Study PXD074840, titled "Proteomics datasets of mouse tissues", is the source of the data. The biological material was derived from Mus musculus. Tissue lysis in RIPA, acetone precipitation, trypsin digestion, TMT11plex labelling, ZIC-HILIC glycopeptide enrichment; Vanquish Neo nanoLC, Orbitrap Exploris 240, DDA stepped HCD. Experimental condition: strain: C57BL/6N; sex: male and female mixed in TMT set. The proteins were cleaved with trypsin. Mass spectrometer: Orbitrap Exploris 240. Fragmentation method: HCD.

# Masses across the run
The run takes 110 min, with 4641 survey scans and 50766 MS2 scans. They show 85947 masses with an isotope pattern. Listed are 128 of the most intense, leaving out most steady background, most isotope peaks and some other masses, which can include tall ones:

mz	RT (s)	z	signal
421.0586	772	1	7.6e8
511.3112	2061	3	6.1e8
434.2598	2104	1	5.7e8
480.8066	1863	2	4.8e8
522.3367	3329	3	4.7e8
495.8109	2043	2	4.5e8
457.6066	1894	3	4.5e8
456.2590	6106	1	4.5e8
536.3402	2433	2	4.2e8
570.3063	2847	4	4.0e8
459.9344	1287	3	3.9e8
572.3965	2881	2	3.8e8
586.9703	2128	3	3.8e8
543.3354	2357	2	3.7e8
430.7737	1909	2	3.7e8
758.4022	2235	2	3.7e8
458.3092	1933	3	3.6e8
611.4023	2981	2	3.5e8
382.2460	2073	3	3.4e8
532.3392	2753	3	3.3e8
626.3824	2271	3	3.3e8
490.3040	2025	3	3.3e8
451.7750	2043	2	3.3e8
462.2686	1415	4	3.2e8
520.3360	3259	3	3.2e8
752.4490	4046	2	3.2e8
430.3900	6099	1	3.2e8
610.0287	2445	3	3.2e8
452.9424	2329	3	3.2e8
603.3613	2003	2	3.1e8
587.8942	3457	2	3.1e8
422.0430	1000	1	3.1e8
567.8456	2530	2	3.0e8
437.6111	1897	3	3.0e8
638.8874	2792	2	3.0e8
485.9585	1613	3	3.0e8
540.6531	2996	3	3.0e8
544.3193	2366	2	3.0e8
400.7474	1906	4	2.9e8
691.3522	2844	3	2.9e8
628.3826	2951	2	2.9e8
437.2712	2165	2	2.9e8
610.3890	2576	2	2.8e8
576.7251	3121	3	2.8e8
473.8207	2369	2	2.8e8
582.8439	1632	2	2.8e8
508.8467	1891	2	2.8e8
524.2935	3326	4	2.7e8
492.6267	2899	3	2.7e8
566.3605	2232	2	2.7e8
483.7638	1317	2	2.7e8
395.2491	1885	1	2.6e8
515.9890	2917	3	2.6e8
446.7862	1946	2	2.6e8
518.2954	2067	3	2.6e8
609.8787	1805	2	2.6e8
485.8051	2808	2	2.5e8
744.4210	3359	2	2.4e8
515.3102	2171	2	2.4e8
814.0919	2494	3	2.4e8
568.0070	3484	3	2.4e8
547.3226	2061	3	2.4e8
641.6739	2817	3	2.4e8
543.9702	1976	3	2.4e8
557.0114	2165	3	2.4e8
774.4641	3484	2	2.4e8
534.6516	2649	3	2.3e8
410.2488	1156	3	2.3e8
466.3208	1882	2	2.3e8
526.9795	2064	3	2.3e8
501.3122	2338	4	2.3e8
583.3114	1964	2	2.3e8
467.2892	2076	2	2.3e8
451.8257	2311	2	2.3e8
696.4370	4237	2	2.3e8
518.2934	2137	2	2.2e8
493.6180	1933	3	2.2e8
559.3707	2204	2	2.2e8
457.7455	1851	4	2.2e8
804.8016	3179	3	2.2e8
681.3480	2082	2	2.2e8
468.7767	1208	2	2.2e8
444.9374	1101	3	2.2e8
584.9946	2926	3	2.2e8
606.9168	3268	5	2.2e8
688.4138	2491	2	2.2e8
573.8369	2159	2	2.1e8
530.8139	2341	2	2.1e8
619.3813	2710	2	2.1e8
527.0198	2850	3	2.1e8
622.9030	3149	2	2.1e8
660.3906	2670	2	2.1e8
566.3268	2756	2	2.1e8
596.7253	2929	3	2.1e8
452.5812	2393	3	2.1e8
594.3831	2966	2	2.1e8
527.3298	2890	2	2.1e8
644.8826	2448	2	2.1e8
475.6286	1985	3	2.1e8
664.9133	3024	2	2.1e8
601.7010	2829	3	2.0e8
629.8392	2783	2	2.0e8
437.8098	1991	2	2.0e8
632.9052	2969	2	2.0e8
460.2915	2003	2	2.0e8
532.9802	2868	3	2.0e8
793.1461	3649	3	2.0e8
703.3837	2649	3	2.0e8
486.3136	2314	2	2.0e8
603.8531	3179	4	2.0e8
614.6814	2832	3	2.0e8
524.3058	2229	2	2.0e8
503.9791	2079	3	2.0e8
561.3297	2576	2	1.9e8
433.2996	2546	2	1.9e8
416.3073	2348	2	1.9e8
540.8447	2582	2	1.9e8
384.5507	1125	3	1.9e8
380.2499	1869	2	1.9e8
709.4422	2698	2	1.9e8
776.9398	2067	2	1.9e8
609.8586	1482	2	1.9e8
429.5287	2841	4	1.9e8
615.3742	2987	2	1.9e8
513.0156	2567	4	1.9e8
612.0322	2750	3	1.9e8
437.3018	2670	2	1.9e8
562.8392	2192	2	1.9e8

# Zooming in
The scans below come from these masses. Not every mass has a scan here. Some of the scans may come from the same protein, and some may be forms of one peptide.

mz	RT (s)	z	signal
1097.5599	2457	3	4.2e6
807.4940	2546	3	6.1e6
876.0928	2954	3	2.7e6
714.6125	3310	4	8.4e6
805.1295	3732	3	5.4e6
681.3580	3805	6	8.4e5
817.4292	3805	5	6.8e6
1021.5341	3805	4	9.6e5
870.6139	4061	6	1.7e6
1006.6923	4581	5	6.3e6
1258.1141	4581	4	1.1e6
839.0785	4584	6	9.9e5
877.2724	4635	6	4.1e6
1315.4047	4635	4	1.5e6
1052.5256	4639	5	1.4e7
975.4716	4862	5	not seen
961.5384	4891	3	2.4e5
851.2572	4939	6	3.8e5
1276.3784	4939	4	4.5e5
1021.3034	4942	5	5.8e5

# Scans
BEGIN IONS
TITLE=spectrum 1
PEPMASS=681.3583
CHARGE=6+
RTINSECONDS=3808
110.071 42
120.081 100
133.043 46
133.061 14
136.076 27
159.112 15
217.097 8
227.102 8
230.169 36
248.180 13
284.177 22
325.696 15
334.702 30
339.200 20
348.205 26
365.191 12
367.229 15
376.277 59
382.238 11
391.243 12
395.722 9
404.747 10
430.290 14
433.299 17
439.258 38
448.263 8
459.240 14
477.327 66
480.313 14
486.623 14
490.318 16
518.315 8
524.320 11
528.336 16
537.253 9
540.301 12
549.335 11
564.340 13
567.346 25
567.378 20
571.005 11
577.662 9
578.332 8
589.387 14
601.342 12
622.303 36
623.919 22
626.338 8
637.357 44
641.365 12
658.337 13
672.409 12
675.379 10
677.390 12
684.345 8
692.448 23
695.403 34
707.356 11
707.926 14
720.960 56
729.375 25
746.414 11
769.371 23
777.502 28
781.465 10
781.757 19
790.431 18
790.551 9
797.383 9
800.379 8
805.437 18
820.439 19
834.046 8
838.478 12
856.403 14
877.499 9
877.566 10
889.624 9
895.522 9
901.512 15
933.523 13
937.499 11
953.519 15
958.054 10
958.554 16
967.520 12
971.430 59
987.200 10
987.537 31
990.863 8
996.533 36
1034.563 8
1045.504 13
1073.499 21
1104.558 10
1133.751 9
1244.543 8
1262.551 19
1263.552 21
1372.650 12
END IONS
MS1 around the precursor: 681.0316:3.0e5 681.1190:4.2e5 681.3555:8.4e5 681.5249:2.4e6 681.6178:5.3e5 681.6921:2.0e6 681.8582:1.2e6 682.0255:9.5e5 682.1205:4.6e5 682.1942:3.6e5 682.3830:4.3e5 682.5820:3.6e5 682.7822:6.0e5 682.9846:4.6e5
What each peak is: y1 376.277, y2 477.327, y3 637.357, y4 797.383, b2 430.290, b3 567.346, b3^2 284.177, b4^2 334.702, b5^2 391.243, b9^3 486.623, b10^3 524.320, b11^3 577.662, b12^2 901.512, b12^3 601.342, b13^2 958.054, b21^3 953.519, b22^3 996.533, b3-H2O 549.335, b4-H2O^2 325.696, b5-H2O^2 382.238, DK(tmt)LC(cam) internal 746.414, imm. H 110.071, imm. F 120.081, imm. C(cam) 133.043, imm. Y 136.076, cleaved tag 230.169, b13^2 M+1 958.554
Sequences that fit:
* (tmt)-SLHTLFGDK(tmt)LC(cam)AIPNLRENYGELADC(cam)C(cam)TK(tmt): 0.99
Source protein: Albumin (Alb, P07724)

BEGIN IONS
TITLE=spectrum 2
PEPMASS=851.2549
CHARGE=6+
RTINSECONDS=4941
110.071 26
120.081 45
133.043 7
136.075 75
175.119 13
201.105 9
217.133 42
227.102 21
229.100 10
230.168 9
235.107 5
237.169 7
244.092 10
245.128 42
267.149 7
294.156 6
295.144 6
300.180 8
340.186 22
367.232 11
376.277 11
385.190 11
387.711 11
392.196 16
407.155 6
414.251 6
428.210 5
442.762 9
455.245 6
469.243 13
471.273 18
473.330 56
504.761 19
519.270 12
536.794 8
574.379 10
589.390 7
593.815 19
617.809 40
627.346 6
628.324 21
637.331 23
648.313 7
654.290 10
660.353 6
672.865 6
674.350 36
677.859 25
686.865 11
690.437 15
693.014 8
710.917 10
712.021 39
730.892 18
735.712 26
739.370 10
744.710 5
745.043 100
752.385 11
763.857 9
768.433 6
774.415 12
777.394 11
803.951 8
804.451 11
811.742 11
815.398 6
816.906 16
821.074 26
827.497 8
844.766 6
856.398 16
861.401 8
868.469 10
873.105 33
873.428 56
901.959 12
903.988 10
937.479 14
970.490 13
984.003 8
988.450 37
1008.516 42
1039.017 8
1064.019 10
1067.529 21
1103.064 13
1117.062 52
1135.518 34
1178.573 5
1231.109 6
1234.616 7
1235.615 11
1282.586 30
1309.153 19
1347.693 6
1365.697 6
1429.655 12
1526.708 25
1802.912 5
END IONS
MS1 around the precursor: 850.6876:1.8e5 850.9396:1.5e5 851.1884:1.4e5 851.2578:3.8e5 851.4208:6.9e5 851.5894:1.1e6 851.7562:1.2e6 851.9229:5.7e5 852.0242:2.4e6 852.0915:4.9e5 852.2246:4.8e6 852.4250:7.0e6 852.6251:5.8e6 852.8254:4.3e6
What each peak is: y1 376.277, y2 473.330, y2^2 237.169, y3 574.379, y8^2 710.917, y9^2 768.433, y10^2 803.951, y11^2 868.469, y12^2 903.988, y13^2 984.003, y14^2 1064.019, y16^2 1178.573, b1 367.232, b3 627.346, b4 774.415, b4^2 387.711, b5 937.479, b5^2 469.243, b6 1008.516, b6^2 504.761, b8 1234.616, b8^2 617.809, b9 1347.693, b9^2 674.350, b10^2 730.892, PEL internal 340.186, YNE internal 407.155, imm. H 110.071, imm. F 120.081, imm. C(cam) 133.043, imm. Y 136.075, cleaved tag 230.168, y10^2 M+1 804.451
Sequences that fit:
* (tmt)-HPYFYAPELLYYAEQYNEILTQC(cam)C(cam)AEADK(tmt)ESC(cam)LTPK(tmt): 0.99
Source protein: Albumin (Alb, P07724)
Another precursor seems to contribute: (tmt)-LFVTHGGMNSVMEAVHHGVPMVGIPFFFDQPENMVR (5+), giving y1 175.119, y4 519.270, b3 589.390, y5 648.313, b4 690.437, b5 827.497, y7 873.428, y8 988.450, y9 1135.518, y10 1282.586, y11 1429.655, y12 1526.708, b15 1802.912

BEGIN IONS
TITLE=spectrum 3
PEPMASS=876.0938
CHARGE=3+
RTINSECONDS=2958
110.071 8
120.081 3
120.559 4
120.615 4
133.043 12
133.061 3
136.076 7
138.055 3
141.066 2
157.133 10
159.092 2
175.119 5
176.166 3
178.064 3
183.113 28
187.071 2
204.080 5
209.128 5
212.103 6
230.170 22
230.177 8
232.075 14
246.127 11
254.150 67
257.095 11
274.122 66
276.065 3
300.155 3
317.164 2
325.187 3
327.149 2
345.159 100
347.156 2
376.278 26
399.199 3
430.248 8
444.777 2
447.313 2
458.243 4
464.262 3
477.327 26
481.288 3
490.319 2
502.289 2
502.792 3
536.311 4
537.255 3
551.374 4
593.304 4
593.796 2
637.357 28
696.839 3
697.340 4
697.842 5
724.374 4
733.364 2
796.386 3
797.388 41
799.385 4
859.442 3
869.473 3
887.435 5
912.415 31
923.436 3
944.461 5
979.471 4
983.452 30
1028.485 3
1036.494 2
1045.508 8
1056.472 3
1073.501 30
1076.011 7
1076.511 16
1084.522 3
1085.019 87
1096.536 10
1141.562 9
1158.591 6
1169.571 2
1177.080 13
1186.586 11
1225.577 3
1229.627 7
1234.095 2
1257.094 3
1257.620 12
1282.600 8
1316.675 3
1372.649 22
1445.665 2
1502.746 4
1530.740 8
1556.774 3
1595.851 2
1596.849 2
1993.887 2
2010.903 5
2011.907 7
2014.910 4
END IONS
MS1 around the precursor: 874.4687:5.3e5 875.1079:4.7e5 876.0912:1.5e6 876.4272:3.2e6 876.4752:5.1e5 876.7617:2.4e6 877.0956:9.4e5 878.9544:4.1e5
Relative to scan 1, the neutral mass is about 1456.85 Da lighter. Shared peaks include scan 1's y1, y2, y3 and y4.
What each peak is: y1 376.278, y2 477.327, y3 637.357, y4 797.388, y4^2 399.199, y5 912.415, y6 983.452, y7 1096.536, y8 1225.577, y9 1282.600, y10 1445.665, y14^2 979.471, y15^2 1036.494, y16^2 1085.019, y17^2 1141.562, y18^2 1177.080, y19^2 1257.094, b2 274.122, b3 345.159, b4 458.243, b13 1530.740, y16-H2O^2 1076.011, y16-NH3^2 1076.511, b3-H2O 327.149, a2 246.127, a3 317.164, a4 430.248, a13 1502.746, GE internal 187.071, C(cam)A-CO internal 204.080, PN internal 212.103, C(cam)A internal 232.075, DC(cam) internal 276.065, GEL internal 300.155, IPN internal 325.187, PNLR internal 481.288, PNLREN internal 724.374, imm. C(cam) 133.043, imm. Y 136.076, cleaved tag 230.170
Sequences that fit:
* LC(cam)AIPNLRENYGELADC(cam)C(cam)TK(tmt): 0.99
Source protein: Albumin (Alb, P07724)

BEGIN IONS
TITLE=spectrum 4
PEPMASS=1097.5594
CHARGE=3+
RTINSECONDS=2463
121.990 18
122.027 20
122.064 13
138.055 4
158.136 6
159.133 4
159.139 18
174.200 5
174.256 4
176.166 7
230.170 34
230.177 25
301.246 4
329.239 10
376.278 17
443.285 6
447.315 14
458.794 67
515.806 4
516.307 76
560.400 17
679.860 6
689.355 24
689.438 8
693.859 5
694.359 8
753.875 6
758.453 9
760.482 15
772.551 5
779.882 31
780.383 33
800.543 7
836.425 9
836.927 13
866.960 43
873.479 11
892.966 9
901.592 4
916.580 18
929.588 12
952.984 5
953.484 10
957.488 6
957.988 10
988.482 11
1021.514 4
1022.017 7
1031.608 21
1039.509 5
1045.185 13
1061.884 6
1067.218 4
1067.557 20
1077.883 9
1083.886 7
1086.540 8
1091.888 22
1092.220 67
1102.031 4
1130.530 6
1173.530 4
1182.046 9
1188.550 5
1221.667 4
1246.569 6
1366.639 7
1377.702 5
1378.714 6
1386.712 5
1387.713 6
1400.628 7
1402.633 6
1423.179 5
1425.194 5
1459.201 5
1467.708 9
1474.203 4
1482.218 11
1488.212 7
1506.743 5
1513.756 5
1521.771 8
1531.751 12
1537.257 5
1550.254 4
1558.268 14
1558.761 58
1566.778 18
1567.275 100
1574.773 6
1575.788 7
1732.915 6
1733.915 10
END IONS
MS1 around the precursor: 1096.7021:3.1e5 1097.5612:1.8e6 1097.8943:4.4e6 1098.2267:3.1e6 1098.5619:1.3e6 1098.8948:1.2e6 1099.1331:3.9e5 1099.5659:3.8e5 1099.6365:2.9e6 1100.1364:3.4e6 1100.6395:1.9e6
What each peak is: y1 376.278, y2 447.315, y3 560.400, y4 689.438, y5 760.482, y6 916.580, y6^2 458.794, y7 1031.608, y7^2 516.307, y10 1377.702, y10^2 689.355, y11 1506.743, y11^2 753.875, y13 1732.915, y13^2 866.960, y15^2 952.984, y16^2 1021.514, b1 329.239, b2 443.285, b3 800.543, b4 929.588, b7 1386.712, b7^2 693.859, b9 1558.761, b9^2 779.882, b10^2 836.425, b11^2 892.966, b12^2 957.488, b15^2 1130.530, a1 301.246, a3 772.551, a4 901.592, parent-NH3^3 1091.888, cleaved tag 230.170, b7^2 M+1 694.359, b9^2 M+1 780.383, b10^2 M+1 836.927, y15^2 M+1 953.484, b12^2 M+1 957.988, y16^2 M+1 1022.017, parent-NH3^3 M+1 1092.220, y10 M+1 1378.714, b7 M+1 1387.713, y13 M+1 1733.915
Sequences that fit:
* (tmt)-VNK(tmt)EC(cam)C(cam)HGDLLEC(cam)ADDRAELAK(tmt): 0.99
Source protein: Albumin (Alb, P07724)

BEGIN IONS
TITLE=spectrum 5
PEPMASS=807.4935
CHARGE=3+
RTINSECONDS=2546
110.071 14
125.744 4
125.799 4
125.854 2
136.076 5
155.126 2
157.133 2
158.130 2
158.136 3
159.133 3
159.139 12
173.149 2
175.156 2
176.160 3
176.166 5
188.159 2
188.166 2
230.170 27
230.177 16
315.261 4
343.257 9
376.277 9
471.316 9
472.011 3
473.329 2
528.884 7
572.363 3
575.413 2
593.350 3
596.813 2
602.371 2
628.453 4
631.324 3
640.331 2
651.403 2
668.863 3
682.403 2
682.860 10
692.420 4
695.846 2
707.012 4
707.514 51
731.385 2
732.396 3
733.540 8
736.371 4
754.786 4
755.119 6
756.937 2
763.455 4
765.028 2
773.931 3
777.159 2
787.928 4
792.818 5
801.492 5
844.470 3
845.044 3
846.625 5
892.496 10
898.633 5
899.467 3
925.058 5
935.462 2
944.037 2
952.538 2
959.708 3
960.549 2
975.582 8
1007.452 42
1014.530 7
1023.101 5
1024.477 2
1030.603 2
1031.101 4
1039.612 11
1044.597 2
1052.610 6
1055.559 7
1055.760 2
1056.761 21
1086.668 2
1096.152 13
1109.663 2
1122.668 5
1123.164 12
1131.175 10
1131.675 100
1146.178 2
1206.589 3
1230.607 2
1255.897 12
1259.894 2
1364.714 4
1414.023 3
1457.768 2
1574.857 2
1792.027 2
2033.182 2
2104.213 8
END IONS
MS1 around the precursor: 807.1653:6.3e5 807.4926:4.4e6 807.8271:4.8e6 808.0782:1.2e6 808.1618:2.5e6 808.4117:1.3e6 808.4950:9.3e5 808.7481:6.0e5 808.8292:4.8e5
What each peak is: y1 376.277, y2 733.540, y3 846.625, y4 959.708, y5 1056.761, y5^2 528.884, y6 1414.023, y6^2 707.514, y7^2 765.028, y8^2 845.044, y9^2 925.058, y10^2 975.582, y11^2 1039.612, b1 343.257, b2 471.316, b3 572.363, b4 732.396, b6 1007.452, b7 1364.714, b7^2 682.860, b8^2 731.385, b9 1574.857, b9^2 787.928, b10^2 844.470, b11^2 1023.101, y11-H2O^2 1030.603, y11-NH3^2 1031.101, a1 315.261, parent-H2O^3 801.492, cleaved tag 230.170
Sequences that fit:
* (tmt)-LQTC(cam)C(cam)DK(tmt)PLLK(tmt)K(tmt): 0.99
Source protein: Albumin (Alb, P07724)

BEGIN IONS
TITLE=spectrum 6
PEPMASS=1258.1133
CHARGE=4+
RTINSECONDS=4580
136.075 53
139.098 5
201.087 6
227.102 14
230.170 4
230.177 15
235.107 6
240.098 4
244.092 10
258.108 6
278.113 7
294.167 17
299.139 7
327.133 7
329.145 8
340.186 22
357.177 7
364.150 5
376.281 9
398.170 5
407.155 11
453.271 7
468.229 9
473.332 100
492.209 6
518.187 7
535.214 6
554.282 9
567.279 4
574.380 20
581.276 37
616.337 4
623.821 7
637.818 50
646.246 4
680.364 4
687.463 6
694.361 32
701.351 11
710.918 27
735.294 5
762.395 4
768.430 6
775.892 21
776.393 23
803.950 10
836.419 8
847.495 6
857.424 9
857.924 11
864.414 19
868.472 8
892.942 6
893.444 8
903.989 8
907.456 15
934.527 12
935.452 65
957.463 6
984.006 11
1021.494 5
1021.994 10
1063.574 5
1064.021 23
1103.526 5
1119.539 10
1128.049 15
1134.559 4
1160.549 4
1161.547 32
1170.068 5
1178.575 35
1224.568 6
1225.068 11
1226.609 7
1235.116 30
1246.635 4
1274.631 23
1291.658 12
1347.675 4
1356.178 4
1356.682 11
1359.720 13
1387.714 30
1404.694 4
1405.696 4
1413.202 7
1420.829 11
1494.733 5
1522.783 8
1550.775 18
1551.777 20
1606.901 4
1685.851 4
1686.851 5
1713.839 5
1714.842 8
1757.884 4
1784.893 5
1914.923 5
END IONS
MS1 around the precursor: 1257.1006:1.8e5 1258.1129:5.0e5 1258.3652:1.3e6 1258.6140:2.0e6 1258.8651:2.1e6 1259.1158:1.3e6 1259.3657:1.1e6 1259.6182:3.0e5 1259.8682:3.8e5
Against scan 2, the neutral mass is about 73.06 Da lighter. Shared peaks include scan 2's y8^2, y9^2, y10^2, y11^2, y12^2, y13^2, y14^2 and y16^2. Shifted by that mass: scan 2's b1 to 294.167 (b2 here), b3 to 554.282 (b4 here), b4 to 701.351 (b5 here), b5 to 864.414 (b6 here), b6 to 935.452 (b7 here).
What each peak is: y1 376.281, y2 473.332, y3 574.380, y4 687.463, y5 847.495, y6 934.527, y7 1063.574, y8 1420.829, y8^2 710.918, y9^2 768.430, y10 1606.901, y10^2 803.950, y11^2 868.472, y12^2 903.989, y13^2 984.006, y14^2 1064.021, y15^2 1128.049, y16^2 1178.575, y17^2 1235.116, y18^2 1291.658, y19^2 1356.178, y20^2 1413.202, y21^2 1494.733, y25^3 1160.549, b2 294.167, b4 554.282, b5 701.351, b6 864.414, b7 935.452, b7^2 468.229, b9 1161.547, b9^2 581.276, b10 1274.631, b10^2 637.818, b11 1387.714, b11^2 694.361, b12 1550.775, b12^2 775.892, b13 1713.839, b13^2 857.424, b14 1784.893, b14^2 892.942, b15^2 957.463, b16^2 1021.494, b19^2 1224.568, y15-NH3^2 1119.539, y16-NH3^2 1170.068, y17-NH3^2 1226.609, y19-NH3^2 1347.675, y20-NH3^2 1404.694, a6 836.419, a7 907.456, a10 1246.635, a11 1359.720, a12 1522.783, a13 1685.851, AE internal 201.087, PE internal 227.102, YA internal 235.107, EQ-H2O internal 240.098, NE internal 244.092, EQ internal 258.108, YN internal 278.113, YY-CO internal 299.139, YY internal 327.133, AEQ internal 329.145, PEL internal 340.186, NEI internal 357.177, YAE internal 364.150, YYA internal 398.170, YNE internal 407.155, PELL internal 453.271, YAEQ internal 492.209, EQYN internal 535.214, PELLY internal 616.337, imm. Y 136.075, cleaved tag 230.170, b12^2 M+1 776.393, b13^2 M+1 857.924, b14^2 M+1 893.444, b16^2 M+1 1021.994, b19^2 M+1 1225.068, y19^2 M+1 1356.682, b12 M+1 1551.777, a13 M+1 1686.851, b13 M+1 1714.842
Sequences that fit:
* RHPYFYAPELLYYAEQYNEILTQC(cam)C(cam)AEADK(tmt)ESC(cam)LTPK(tmt): 0.99
Source protein: Albumin (Alb, P07724)

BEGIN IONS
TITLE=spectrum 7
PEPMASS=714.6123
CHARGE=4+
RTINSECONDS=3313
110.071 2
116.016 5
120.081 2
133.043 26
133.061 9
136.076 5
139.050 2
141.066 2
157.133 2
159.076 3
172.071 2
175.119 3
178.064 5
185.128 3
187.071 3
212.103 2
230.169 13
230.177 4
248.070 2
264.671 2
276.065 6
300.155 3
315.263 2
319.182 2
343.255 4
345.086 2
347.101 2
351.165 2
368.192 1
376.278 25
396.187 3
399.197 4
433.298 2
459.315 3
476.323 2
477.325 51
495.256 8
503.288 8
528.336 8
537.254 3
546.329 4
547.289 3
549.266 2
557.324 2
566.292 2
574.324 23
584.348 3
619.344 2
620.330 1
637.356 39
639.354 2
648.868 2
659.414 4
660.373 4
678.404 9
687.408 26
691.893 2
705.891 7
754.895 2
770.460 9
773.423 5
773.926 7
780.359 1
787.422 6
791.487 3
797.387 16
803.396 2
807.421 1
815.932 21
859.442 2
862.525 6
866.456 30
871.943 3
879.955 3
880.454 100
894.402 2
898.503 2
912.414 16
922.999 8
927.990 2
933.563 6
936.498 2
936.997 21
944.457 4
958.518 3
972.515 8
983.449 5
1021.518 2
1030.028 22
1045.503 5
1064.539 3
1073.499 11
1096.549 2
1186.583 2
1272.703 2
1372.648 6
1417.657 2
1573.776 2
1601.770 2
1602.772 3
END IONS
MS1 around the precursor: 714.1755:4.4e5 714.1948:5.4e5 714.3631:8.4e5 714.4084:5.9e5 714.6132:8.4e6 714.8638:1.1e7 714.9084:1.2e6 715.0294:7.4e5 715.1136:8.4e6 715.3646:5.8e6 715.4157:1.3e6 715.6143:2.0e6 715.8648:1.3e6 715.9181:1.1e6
Relative to scan 3, the neutral mass is about 229.16 Da heavier. Shared peaks include scan 3's y1, y2, y3, y4, y4^2, y5 and y6. Moved by the same mass: that scan's b2 to 503.288, b3 to 574.324, b4 to 687.408.
What each peak is: y1 376.278, y2 477.325, y3 637.356, y3^2 319.182, y4 797.387, y4^2 399.197, y5 912.414, y6 983.449, y11^2 780.359, b1 343.255, b2 503.288, b3 574.324, b4 687.408, b6 898.503, b8^2 584.348, b9^2 648.868, b10^2 705.891, b11^2 787.422, b12^2 815.932, b13^2 880.454, b14^2 936.997, b15^2 972.515, b16^2 1030.028, y2-H2O 459.315, y3-H2O 619.344, y3-NH3 620.330, y5-H2O 894.402, b12-NH3^2 807.421, b13-NH3^2 871.943, b14-H2O^2 927.990, b16-NH3^2 1021.518, a1 315.263, a3 546.329, a4 659.414, AI-CO internal 157.133, GE-CO internal 159.076, AI internal 185.128, GE internal 187.071, PN internal 212.103, DC(cam)-CO internal 248.070, DC(cam) internal 276.065, GEL internal 300.155, ADC(cam) internal 347.101, imm. C(cam) 133.043, imm. Y 136.076, cleaved tag 230.169
Sequences that fit:
* (tmt)-LC(cam)AIPNLRENYGELADC(cam)C(cam)TK(tmt): 0.99
Source protein: Albumin (Alb, P07724)

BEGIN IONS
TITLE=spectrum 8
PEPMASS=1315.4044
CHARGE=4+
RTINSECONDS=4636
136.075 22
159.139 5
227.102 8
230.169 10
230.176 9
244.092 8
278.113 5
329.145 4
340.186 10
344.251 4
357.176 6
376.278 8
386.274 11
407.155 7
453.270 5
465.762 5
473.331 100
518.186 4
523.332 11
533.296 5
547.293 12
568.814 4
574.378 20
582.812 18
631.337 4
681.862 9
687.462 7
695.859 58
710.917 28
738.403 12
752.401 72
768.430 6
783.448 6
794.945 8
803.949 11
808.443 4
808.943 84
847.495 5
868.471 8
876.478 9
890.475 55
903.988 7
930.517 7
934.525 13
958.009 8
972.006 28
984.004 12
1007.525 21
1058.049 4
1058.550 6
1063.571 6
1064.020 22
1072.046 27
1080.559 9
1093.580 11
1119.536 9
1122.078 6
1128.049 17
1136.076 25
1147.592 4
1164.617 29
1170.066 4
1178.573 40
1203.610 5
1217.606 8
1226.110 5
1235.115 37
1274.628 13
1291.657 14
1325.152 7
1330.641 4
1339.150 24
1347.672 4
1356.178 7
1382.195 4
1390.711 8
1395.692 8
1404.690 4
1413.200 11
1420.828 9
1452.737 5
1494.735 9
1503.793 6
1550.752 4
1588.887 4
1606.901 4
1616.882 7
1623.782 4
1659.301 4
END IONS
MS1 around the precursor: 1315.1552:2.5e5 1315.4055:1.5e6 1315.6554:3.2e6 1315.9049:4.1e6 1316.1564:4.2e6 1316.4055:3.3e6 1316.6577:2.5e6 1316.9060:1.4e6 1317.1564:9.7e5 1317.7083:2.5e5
Relative to scan 6, this peptide measures about 229.16 Da heavier. Shared peaks include that scan's y14^2, y15^2, y16^2, y17^2, y18^2, y19^2, y20^2 and y21^2. Moved by the same mass: scan 6's b2 to 523.332, b4 to 783.448, b5 to 930.517, b6 to 1093.580, b7 to 1164.617.
What each peak is: y1 376.278, y2 473.331, y3 574.378, y4 687.462, y5 847.495, y6 934.525, y7 1063.571, y8 1420.828, y8^2 710.917, y9^2 768.430, y10 1606.901, y10^2 803.949, y11^2 868.471, y12^2 903.988, y13^2 984.004, y14^2 1064.020, y15^2 1128.049, y16^2 1178.573, y17^2 1235.115, y18^2 1291.657, y19^2 1356.178, y20^2 1413.200, y21^2 1494.735, b1 386.274, b2 523.332, b4 783.448, b5 930.517, b5^2 465.762, b6 1093.580, b6^2 547.293, b7 1164.617, b7^2 582.812, b8^2 631.337, b9 1390.711, b9^2 695.859, b10 1503.793, b10^2 752.401, b11 1616.882, b11^2 808.943, b12^2 890.475, b13^2 972.006, b14^2 1007.525, b15^2 1072.046, b16^2 1136.076, b17^2 1217.606, b18^2 1274.628, b19^2 1339.150, b20^2 1395.692, y10-H2O 1588.887, y10-H2O^2 794.945, y15-NH3^2 1119.536, y16-NH3^2 1170.066, y17-H2O^2 1226.110, y19-NH3^2 1347.672, y20-NH3^2 1404.690, b7-NH3 1147.592, b19-NH3^2 1330.641, PE internal 227.102, NE internal 244.092, YN internal 278.113, AEQ internal 329.145, PEL internal 340.186, NEI internal 357.176, YNE internal 407.155, PELL internal 453.270, imm. Y 136.075, cleaved tag 230.169
Sequences that fit:
* (tmt)-RHPYFYAPELLYYAEQYNEILTQC(cam)C(cam)AEADK(tmt)ESC(cam)LTPK(tmt): 0.99
Source protein: Albumin (Alb, P07724)

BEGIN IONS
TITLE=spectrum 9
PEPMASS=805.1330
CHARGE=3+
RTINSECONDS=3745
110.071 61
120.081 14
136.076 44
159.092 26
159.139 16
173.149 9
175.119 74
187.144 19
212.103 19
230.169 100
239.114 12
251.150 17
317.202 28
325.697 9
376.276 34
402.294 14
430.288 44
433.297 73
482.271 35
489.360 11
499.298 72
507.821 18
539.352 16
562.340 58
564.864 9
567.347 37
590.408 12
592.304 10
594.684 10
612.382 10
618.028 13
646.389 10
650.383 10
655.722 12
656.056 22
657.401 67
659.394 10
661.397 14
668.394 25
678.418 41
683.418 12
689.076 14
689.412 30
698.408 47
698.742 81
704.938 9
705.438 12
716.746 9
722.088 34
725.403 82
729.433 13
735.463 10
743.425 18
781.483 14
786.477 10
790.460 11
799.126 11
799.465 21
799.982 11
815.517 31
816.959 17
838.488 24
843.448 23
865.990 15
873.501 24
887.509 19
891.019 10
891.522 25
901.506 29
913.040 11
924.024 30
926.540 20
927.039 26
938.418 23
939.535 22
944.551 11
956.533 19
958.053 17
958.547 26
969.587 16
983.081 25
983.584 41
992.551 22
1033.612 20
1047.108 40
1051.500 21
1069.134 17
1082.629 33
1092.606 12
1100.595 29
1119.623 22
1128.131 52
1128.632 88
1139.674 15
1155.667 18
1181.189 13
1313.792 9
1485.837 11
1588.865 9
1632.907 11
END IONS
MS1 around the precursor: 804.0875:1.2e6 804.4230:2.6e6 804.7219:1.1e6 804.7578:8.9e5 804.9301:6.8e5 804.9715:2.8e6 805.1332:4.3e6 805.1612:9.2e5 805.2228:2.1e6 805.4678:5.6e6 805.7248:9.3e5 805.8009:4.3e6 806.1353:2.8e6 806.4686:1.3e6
Relative to scan 1, the neutral mass is about 1669.73 Da lighter. The peaks in common include that scan's b2, b3, b12^2 and b13^2.
What each peak is: y1 175.119, y4 499.298, y5 612.382, y6 683.418, y7 843.448, y8 956.533, y9 1313.792, y9^2 657.401, y11 1485.837, y11^2 743.425, y12 1632.907, y12^2 816.959, y13^2 873.501, y14^2 924.024, y15^2 992.551, b1 317.202, b2 430.288, b3 567.347, b4 668.394, b5 781.483, b8 1100.595, b9^2 729.433, b11^2 865.990, b12^2 901.506, b13^2 958.053, y4-NH3 482.271, b4-H2O 650.383, b4-H2O^2 325.697, a2 402.294, a3 539.352, parent-H2O^3 799.126, parent-NH3^3 799.465, imm. H 110.071, imm. F 120.081, cleaved tag 230.169, b13^2 M+1 958.547
Sequences that fit:
* (tmt)-SLHTLFGDK(tmt)LC(cam)AIPNLR: 0.99
Source protein: Albumin (Alb, P07724)
Another precursor seems to contribute: (tmt)-TK(tmt)PVTGNLRPEEALQALTIYEGK(tmt) (4+), giving y1 376.276, y2 433.297, y3 562.340, y4 725.403, y5 838.488, y6 939.535

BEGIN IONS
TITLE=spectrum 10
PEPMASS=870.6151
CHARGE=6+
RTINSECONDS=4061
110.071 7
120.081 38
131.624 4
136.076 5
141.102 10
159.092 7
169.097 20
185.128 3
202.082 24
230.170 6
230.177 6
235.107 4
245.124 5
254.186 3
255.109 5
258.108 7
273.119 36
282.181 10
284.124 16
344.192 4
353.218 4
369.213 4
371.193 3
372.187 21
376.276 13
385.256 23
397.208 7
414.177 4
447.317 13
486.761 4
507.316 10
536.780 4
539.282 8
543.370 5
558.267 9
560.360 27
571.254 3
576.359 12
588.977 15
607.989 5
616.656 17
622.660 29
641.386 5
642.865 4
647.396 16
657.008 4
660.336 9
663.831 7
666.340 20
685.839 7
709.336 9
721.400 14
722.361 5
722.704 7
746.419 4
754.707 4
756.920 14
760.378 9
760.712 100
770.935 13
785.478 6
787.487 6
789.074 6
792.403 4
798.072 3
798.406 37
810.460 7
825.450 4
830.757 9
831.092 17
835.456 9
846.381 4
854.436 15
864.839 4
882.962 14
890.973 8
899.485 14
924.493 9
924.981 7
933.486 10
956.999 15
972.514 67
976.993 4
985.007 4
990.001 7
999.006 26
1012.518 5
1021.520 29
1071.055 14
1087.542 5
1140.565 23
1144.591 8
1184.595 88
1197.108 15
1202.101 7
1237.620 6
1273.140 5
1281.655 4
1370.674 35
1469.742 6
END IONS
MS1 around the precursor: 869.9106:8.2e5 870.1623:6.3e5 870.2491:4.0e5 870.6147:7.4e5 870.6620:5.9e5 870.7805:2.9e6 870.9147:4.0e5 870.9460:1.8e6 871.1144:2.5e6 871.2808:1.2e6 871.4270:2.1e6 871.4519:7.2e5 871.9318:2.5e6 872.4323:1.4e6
What each peak is: y1 376.276, y2 447.317, y3 576.359, y4 647.396, y5 810.460, y6 924.493, y7^2 641.386, y8^2 721.400, y9^2 770.935, y10^2 835.456, y11^2 899.485, y12^2 956.999, y13^2 1021.520, y14^2 1071.055, y15^2 1144.591, y16^2 1202.101, y17^2 1237.620, y18^2 1273.140, b7^2 642.865, b9^2 756.920, b10^2 825.450, b11^2 882.962, b11^3 588.977, b12^2 933.486, b12^3 622.660, b13^2 999.006, b13^3 666.340, b16^2 1140.565, b16^3 760.712, b17^2 1197.108, b17^3 798.406, b18^3 830.757, b19^3 854.436, y11-NH3^2 890.973, y13-H2O^2 1012.518, b12-NH3^2 924.981, b13-H2O^2 990.001, PA-CO internal 141.102, PA internal 169.097, AI internal 185.128, YA internal 235.107, QE internal 258.108, LPA internal 282.181, PAD internal 284.124, PAIA internal 353.218, IAAD internal 371.193, PADL internal 397.208, PAIAAD internal 539.282, imm. H 110.071, imm. F 120.081, imm. Y 136.076, cleaved tag 230.170, b18^3 M+1 831.092
Sequences that fit:
* (tmt)-K(tmt)AHC(cam)LSEVEHDTMPADLPAIAADFVEDQEVC(cam)K(tmt)NYAEAK(tmt): 0.98
Source protein: Albumin (Alb, P07724)

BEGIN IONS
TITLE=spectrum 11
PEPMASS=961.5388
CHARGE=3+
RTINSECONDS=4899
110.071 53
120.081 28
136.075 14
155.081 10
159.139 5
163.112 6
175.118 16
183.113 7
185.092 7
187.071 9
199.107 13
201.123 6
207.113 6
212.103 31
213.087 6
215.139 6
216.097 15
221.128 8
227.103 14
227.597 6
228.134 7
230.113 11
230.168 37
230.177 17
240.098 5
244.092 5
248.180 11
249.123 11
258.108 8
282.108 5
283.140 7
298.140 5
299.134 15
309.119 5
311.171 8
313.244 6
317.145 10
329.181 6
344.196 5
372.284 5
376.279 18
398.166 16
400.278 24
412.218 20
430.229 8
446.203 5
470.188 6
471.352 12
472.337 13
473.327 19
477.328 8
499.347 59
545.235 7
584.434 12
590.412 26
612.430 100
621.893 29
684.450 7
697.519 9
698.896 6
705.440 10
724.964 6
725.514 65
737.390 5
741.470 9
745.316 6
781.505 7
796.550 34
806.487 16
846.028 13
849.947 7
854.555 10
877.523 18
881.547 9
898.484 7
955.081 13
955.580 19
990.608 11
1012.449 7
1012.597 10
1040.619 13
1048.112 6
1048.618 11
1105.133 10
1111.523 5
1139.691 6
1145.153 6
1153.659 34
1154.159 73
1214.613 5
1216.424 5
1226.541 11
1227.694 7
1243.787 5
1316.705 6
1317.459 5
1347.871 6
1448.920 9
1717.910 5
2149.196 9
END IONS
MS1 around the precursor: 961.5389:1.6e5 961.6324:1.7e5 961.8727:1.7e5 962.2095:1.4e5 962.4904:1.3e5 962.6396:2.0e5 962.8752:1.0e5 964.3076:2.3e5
What each peak is: y1 376.279, y2 477.328, y3 590.412, y4 705.440, y5 806.487, y6 877.523, y7 990.608, y8 1347.871, y9 1448.920, y9^2 724.964, y10^2 781.505, y11^2 846.028, y12^2 881.547, y13^2 955.081, y14^2 1012.597, y15^2 1048.112, y16^2 1105.133, y17^2 1153.659, b2 201.123, b3 329.181, b4 430.229, y17-NH3^2 1145.153, b2-H2O 183.113, b3-H2O 311.171, b4-H2O 412.218, PNA internal 283.140, SQT-H2O internal 299.134, SQT internal 317.145, PNAD internal 398.166, PNADF internal 545.235, imm. F 120.081, y13^2 M+1 955.580, y15^2 M+1 1048.618, y17^2 M+1 1154.159
Sequences that fit:
* LSQTFPNADFAEITK(tmt)LATDLTK(tmt): 0.99
Source protein: Albumin (Alb, P07724)

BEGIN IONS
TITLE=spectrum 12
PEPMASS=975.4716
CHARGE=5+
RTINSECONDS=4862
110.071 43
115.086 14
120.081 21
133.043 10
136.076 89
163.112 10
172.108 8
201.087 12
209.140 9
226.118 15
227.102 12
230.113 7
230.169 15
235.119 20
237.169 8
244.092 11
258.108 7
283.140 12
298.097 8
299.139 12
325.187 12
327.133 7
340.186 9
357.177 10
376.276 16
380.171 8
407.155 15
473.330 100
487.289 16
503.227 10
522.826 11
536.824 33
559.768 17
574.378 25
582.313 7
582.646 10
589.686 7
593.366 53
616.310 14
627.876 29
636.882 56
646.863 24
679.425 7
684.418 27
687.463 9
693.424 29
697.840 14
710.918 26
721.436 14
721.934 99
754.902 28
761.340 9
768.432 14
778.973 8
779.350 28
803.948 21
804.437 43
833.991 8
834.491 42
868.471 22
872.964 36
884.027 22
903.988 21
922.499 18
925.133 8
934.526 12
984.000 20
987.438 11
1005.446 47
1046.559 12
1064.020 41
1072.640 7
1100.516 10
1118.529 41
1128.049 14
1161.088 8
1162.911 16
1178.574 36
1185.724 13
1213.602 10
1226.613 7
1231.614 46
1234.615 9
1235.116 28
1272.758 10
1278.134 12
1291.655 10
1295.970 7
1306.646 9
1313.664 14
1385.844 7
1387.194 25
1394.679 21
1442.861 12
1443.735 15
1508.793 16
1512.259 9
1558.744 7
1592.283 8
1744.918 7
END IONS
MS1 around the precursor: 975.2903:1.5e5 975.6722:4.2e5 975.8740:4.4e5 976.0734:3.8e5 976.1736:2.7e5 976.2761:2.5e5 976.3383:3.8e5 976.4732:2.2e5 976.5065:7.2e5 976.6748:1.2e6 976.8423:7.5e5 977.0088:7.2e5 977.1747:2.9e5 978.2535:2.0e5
Against scan 2, the neutral mass is about 229.16 Da lighter. The peaks in common include that scan's y8^2, y9^2, y10^2, y11^2, y12^2, y13^2, y14^2 and y16^2. Moved by the same mass, divided by the ion's charge: scan 2's b6 to 779.350, b8 to 1005.446, b8^2 to 503.227, b9 to 1118.529, b9^2 to 559.768.
What each peak is: y1 376.276, y2 473.330, y2^2 237.169, y3 574.378, y4 687.463, y6 934.526, y8^2 710.918, y9^2 768.432, y10^2 803.948, y11^2 868.471, y12^2 903.988, y13^2 984.000, y14^2 1064.020, y15^2 1128.049, y16^2 1178.574, y17^2 1235.116, y18^2 1291.655, y22^2 1558.744, b2 235.119, b6 779.350, b8 1005.446, b8^2 503.227, b9 1118.529, b9^2 559.768, b10 1231.614, b10^2 616.310, b11 1394.679, b11^2 697.840, y17-NH3^2 1226.613, b3-H2O 380.171, b6-H2O 761.340, b8-H2O 987.438, b9-H2O 1100.516, b10-H2O 1213.602, AE internal 201.087, PE internal 227.102, TQ internal 230.113, NE internal 244.092, EQ internal 258.108, YY-CO internal 299.139, YY internal 327.133, PEL internal 340.186, NEI internal 357.177, YNE internal 407.155, imm. H 110.071, imm. F 120.081, imm. C(cam) 133.043, imm. Y 136.076, cleaved tag 230.169
Sequences that fit:
* HPYFYAPELLYYAEQYNEILTQC(cam)C(cam)AEADK(tmt)ESC(cam)LTPK(tmt): 0.99
Source protein: Albumin (Alb, P07724)

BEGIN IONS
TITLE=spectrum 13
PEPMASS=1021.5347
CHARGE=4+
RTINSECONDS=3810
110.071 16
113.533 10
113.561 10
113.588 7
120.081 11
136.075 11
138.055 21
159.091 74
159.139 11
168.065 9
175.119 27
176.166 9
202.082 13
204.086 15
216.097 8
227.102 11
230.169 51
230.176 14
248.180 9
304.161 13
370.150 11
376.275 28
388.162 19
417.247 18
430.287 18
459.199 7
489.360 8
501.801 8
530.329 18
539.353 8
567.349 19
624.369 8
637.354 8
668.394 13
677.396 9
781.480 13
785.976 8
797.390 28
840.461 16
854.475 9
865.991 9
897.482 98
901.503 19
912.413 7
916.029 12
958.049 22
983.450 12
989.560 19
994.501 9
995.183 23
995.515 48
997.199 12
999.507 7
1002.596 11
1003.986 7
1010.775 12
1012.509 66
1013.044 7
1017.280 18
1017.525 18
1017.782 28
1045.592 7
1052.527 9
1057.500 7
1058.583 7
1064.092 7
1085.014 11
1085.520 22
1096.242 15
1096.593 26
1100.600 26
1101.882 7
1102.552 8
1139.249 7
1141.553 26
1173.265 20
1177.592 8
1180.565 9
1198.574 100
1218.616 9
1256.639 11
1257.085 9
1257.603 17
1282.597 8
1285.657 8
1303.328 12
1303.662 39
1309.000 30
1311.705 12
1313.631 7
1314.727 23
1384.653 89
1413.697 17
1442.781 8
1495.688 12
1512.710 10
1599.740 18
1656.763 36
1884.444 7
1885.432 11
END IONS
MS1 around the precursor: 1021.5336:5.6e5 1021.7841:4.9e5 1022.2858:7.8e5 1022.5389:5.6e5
Same neutral mass as scan 1, in a different charge state and at about the same time. The peaks in common include scan 1's b2, b3, b12^2, b13^2, y1, y3 and y4.
What each peak is: y1 376.275, y3 637.354, y4 797.390, y5 912.413, y6 983.450, y9 1282.597, y16^2 1085.014, y17^2 1141.553, y19^2 1257.085, y20^2 1313.631, y21^3 995.183, y23^3 1052.527, y25^3 1139.249, y27^3 1218.616, b2 430.287, b3 567.349, b4 668.394, b5 781.480, b8 1100.600, b10^2 785.976, b11^2 865.991, b12^2 901.503, b13^2 958.049, b25^3 1096.242, a3 539.353, parent-NH3^4 1017.280, imm. H 110.071, imm. F 120.081, imm. Y 136.075, cleaved tag 230.169, y21^3 M+1 995.515, parent-NH3^4 M+1 1017.525, parent-NH3^4 M+2 1017.782, y16^2 M+1 1085.520
Sequences that fit:
* (tmt)-SLHTLFGDK(tmt)LC(cam)AIPNLRENYGELADC(cam)C(cam)TK(tmt): 0.99
Source protein: Albumin (Alb, P07724)

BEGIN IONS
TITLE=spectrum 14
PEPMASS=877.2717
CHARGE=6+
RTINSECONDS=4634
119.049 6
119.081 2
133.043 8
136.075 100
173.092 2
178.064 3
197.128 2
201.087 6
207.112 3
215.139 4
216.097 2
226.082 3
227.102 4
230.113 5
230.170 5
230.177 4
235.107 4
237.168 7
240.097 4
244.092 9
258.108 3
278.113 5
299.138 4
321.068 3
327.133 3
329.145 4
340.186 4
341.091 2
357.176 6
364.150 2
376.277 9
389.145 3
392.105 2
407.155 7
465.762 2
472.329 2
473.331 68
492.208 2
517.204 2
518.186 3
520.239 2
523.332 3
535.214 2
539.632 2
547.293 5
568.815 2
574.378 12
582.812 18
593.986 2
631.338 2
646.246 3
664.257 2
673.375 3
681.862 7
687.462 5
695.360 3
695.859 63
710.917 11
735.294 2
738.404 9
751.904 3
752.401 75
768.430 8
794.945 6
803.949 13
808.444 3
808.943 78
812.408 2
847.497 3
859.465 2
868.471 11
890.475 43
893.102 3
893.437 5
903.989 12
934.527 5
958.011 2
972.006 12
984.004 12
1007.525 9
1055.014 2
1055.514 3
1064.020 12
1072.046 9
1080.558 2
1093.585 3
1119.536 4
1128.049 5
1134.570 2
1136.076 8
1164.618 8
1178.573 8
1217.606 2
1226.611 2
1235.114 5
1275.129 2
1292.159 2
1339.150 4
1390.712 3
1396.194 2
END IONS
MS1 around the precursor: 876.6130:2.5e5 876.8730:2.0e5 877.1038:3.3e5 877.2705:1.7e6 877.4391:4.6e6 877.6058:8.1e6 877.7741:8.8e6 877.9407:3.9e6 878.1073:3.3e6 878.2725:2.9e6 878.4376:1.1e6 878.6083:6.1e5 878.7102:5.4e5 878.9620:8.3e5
The same neutral mass as scan 8, in a different charge state and at about the same time. Recurring here: that scan's y10^2, y11^2, y12^2, y13^2, y14^2, y15^2, y16^2 and y17^2.
What each peak is: y1 376.277, y2 473.331, y2^2 237.168, y3 574.378, y4 687.462, y5 847.497, y6 934.527, y8^2 710.917, y9^2 768.430, y10^2 803.949, y11^2 868.471, y12^2 903.989, y13^2 984.004, y14^2 1064.020, y15^2 1128.049, y16^2 1178.573, y17^2 1235.114, b2 523.332, b5^2 465.762, b6 1093.585, b6^2 547.293, b7 1164.618, b7^2 582.812, b8^2 631.338, b9 1390.712, b9^2 695.859, b10^2 752.401, b11^2 808.943, b11^3 539.632, b12^2 890.475, b12^3 593.986, b13^2 972.006, b14^2 1007.525, b15^2 1072.046, b16^2 1136.076, b17^2 1217.606, b19^2 1339.150, b19^3 893.102, y10-H2O^2 794.945, y11-H2O^2 859.465, y14-H2O^2 1055.014, y14-NH3^2 1055.514, y15-NH3^2 1119.536, y17-NH3^2 1226.611, AE-CO internal 173.092, LT-H2O internal 197.128, AE internal 201.087, YA-CO internal 207.112, LT internal 215.139, NE-CO internal 216.097, NE-H2O internal 226.082, PE internal 227.102, TQ internal 230.113, YA internal 235.107, EQ-H2O internal 240.097, NE internal 244.092, EQ internal 258.108, YN internal 278.113, YY-CO internal 299.138, C(cam)C(cam) internal 321.068, YY internal 327.133, AEQ internal 329.145, PEL internal 340.186, NEI internal 357.176, YAE internal 364.150, YNE-H2O internal 389.145, C(cam)C(cam)A internal 392.105, YNE internal 407.155, YAEQ internal 492.208, YNEI internal 520.239, EQYN internal 535.214, EADK(tmt) internal 673.375, imm. C(cam) 133.043, imm. Y 136.075, cleaved tag 230.170, b19^3 M+1 893.437
Sequences that fit:
* (tmt)-RHPYFYAPELLYYAEQYNEILTQC(cam)C(cam)AEADK(tmt)ESC(cam)LTPK(tmt): 0.99
Source protein: Albumin (Alb, P07724)

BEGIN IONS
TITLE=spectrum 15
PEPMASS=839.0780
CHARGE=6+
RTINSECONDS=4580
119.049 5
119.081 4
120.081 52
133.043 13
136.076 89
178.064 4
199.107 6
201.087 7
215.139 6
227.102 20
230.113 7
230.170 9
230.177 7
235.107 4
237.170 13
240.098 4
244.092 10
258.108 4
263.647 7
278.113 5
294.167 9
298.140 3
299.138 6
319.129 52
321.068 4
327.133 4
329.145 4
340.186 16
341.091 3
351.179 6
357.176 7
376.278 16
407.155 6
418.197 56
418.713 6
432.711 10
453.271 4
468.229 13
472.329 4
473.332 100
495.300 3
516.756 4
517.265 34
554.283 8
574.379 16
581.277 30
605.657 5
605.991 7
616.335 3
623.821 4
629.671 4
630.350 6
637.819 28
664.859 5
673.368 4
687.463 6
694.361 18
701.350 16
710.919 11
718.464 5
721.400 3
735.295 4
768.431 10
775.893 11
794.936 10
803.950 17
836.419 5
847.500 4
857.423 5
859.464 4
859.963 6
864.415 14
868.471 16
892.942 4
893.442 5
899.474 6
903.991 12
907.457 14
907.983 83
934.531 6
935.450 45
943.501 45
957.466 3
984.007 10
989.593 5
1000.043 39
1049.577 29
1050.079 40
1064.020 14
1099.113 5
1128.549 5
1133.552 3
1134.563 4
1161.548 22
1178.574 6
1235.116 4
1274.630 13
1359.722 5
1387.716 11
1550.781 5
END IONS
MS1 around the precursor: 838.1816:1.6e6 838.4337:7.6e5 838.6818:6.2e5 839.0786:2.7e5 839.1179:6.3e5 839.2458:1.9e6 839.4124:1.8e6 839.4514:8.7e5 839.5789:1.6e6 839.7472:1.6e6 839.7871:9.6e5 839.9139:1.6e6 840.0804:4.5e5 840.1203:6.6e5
Same neutral mass as scan 6, at another charge and at about the same time. Shared peaks include scan 6's y9^2, y10^2, y11^2, y12^2, y13^2, y14^2, y16^2 and y17^2.
What each peak is: y1 376.278, y2 473.332, y2^2 237.170, y3 574.379, y4 687.463, y5 847.500, y6 934.531, y8^2 710.919, y9^2 768.431, y10^2 803.950, y11^2 868.471, y12^2 903.991, y13^2 984.007, y14^2 1064.020, y16^2 1178.574, y17^2 1235.116, b2 294.167, b4 554.283, b5 701.350, b5^2 351.179, b6 864.415, b6^2 432.711, b7 935.450, b7^2 468.229, b8^2 516.756, b9 1161.548, b9^2 581.277, b10 1274.630, b10^2 637.819, b11 1387.716, b11^2 694.361, b12 1550.781, b12^2 775.893, b13^2 857.423, b14^2 892.942, b15^2 957.466, y10-H2O^2 794.936, y11-H2O^2 859.464, y11-NH3^2 859.963, a6 836.419, a7 907.457, a9 1133.552, a11 1359.722, TP internal 199.107, AE internal 201.087, LT internal 215.139, PE internal 227.102, TQ internal 230.113, YA internal 235.107, EQ-H2O internal 240.098, NE internal 244.092, EQ internal 258.108, YN internal 278.113, APE internal 298.140, YY-CO internal 299.138, C(cam)C(cam) internal 321.068, YY internal 327.133, AEQ internal 329.145, PEL internal 340.186, NEI internal 357.176, YNE internal 407.155, PELL internal 453.271, PELLY internal 616.335, EADK(tmt) internal 673.368, imm. F 120.081, imm. C(cam) 133.043, imm. Y 136.076, cleaved tag 230.170, b14^2 M+1 893.442, a9 M+1 1134.563
Sequences that fit:
* RHPYFYAPELLYYAEQYNEILTQC(cam)C(cam)AEADK(tmt)ESC(cam)LTPK(tmt): 0.99
Source protein: Albumin (Alb, P07724)

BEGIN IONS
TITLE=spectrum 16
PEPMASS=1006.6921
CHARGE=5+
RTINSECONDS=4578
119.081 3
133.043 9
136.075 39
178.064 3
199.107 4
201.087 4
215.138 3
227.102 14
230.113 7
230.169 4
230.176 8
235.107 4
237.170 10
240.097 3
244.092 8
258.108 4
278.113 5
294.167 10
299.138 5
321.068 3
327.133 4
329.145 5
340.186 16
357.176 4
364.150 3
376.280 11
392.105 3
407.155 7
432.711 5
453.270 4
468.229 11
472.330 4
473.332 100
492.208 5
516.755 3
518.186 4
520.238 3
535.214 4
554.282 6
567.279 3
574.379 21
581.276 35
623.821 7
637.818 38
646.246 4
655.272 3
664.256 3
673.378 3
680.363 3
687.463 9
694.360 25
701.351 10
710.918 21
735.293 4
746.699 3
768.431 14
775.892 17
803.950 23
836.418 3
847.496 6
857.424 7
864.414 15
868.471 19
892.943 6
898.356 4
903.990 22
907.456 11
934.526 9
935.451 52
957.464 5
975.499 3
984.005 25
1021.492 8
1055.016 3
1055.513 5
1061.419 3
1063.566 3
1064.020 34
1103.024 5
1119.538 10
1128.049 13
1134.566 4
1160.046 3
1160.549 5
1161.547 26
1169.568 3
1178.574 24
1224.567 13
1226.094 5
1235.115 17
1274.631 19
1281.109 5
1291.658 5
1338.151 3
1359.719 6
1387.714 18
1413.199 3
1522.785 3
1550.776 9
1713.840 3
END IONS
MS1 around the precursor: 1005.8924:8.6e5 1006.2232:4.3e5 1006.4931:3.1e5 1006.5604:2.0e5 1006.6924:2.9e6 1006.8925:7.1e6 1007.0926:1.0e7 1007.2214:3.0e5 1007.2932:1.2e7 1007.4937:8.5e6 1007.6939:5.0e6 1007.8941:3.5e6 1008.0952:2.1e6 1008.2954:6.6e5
The same neutral mass as scan 6, in a different charge state and at about the same time. Recurring here: scan 6's y13^2, y14^2, y15^2, y16^2, y17^2, y18^2, y20^2 and y25^3.
What each peak is: y1 376.280, y2 473.332, y2^2 237.170, y3 574.379, y4 687.463, y5 847.496, y6 934.526, y7 1063.566, y8^2 710.918, y9^2 768.431, y10^2 803.950, y11^2 868.471, y12^2 903.990, y13^2 984.005, y14^2 1064.020, y15^2 1128.049, y16^2 1178.574, y17^2 1235.115, y18^2 1291.658, y20^2 1413.199, y25^3 1160.549, b2 294.167, b4 554.282, b5 701.351, b6 864.414, b6^2 432.711, b7 935.451, b7^2 468.229, b8^2 516.755, b9 1161.547, b9^2 581.276, b10 1274.631, b10^2 637.818, b11 1387.714, b11^2 694.360, b12 1550.776, b12^2 775.892, b13 1713.840, b13^2 857.424, b14^2 892.943, b15^2 957.464, b16^2 1021.492, b17^2 1103.024, b18^2 1160.046, b19^2 1224.567, b20^2 1281.109, y14-H2O^2 1055.016, y14-NH3^2 1055.513, y15-NH3^2 1119.538, y16-H2O^2 1169.568, a6 836.418, a7 907.456, a11 1359.719, a12 1522.785, TP internal 199.107, AE internal 201.087, LT internal 215.138, PE internal 227.102, TQ internal 230.113, YA internal 235.107, EQ-H2O internal 240.097, NE internal 244.092, EQ internal 258.108, YN internal 278.113, YY-CO internal 299.138, C(cam)C(cam) internal 321.068, YY internal 327.133, AEQ internal 329.145, PEL internal 340.186, NEI internal 357.176, YAE internal 364.150, C(cam)C(cam)A internal 392.105, YNE internal 407.155, PELL internal 453.270, YAEQ internal 492.208, YNEI internal 520.238, EQYN internal 535.214, imm. C(cam) 133.043, imm. Y 136.075, cleaved tag 230.169
Sequences that fit:
* RHPYFYAPELLYYAEQYNEILTQC(cam)C(cam)AEADK(tmt)ESC(cam)LTPK(tmt): 0.99
Source protein: Albumin (Alb, P07724)

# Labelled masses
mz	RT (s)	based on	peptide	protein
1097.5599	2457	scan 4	(tmt)-VNK(tmt)EC(cam)C(cam)HGDLLEC(cam)ADDRAELAK(tmt)	Alb
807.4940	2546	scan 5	(tmt)-LQTC(cam)C(cam)DK(tmt)PLLK(tmt)K(tmt)	Alb
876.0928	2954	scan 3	LC(cam)AIPNLRENYGELADC(cam)C(cam)TK(tmt)	Alb
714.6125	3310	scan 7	(tmt)-LC(cam)AIPNLRENYGELADC(cam)C(cam)TK(tmt)	Alb
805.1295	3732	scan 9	(tmt)-SLHTLFGDK(tmt)LC(cam)AIPNLR	Alb
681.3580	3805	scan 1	(tmt)-SLHTLFGDK(tmt)LC(cam)AIPNLRENYGELADC(cam)C(cam)TK(tmt)	Alb
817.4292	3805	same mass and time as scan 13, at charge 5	(tmt)-SLHTLFGDK(tmt)LC(cam)AIPNLRENYGELADC(cam)C(cam)TK(tmt)	Alb
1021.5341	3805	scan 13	(tmt)-SLHTLFGDK(tmt)LC(cam)AIPNLRENYGELADC(cam)C(cam)TK(tmt)	Alb
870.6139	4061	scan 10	(tmt)-K(tmt)AHC(cam)LSEVEHDTMPADLPAIAADFVEDQEVC(cam)K(tmt)NYAEAK(tmt)	Alb
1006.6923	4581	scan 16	RHPYFYAPELLYYAEQYNEILTQC(cam)C(cam)AEADK(tmt)ESC(cam)LTPK(tmt)	Alb
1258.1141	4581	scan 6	RHPYFYAPELLYYAEQYNEILTQC(cam)C(cam)AEADK(tmt)ESC(cam)LTPK(tmt)	Alb
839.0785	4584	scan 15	RHPYFYAPELLYYAEQYNEILTQC(cam)C(cam)AEADK(tmt)ESC(cam)LTPK(tmt)	Alb
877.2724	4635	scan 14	(tmt)-RHPYFYAPELLYYAEQYNEILTQC(cam)C(cam)AEADK(tmt)ESC(cam)LTPK(tmt)	Alb
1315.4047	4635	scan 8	(tmt)-RHPYFYAPELLYYAEQYNEILTQC(cam)C(cam)AEADK(tmt)ESC(cam)LTPK(tmt)	Alb
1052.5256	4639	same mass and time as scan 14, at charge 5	(tmt)-RHPYFYAPELLYYAEQYNEILTQC(cam)C(cam)AEADK(tmt)ESC(cam)LTPK(tmt)	Alb
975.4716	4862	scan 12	HPYFYAPELLYYAEQYNEILTQC(cam)C(cam)AEADK(tmt)ESC(cam)LTPK(tmt)	Alb
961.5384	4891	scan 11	LSQTFPNADFAEITK(tmt)LATDLTK(tmt)	Alb
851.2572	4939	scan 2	(tmt)-HPYFYAPELLYYAEQYNEILTQC(cam)C(cam)AEADK(tmt)ESC(cam)LTPK(tmt)	Alb
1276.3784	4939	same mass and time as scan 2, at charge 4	(tmt)-HPYFYAPELLYYAEQYNEILTQC(cam)C(cam)AEADK(tmt)ESC(cam)LTPK(tmt)	Alb
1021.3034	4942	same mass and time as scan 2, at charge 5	(tmt)-HPYFYAPELLYYAEQYNEILTQC(cam)C(cam)AEADK(tmt)ESC(cam)LTPK(tmt)	Alb

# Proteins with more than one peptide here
- Scans 1, 2, 3, 4, 5, 6, 7, 8, 9, 10, 11, 12, 13, 14, 15 and 16: 9 peptides of Albumin (Alb, P07724). These scans cover residues 89-117, 169-205, 243-286 and 299-347 of its 608 residues.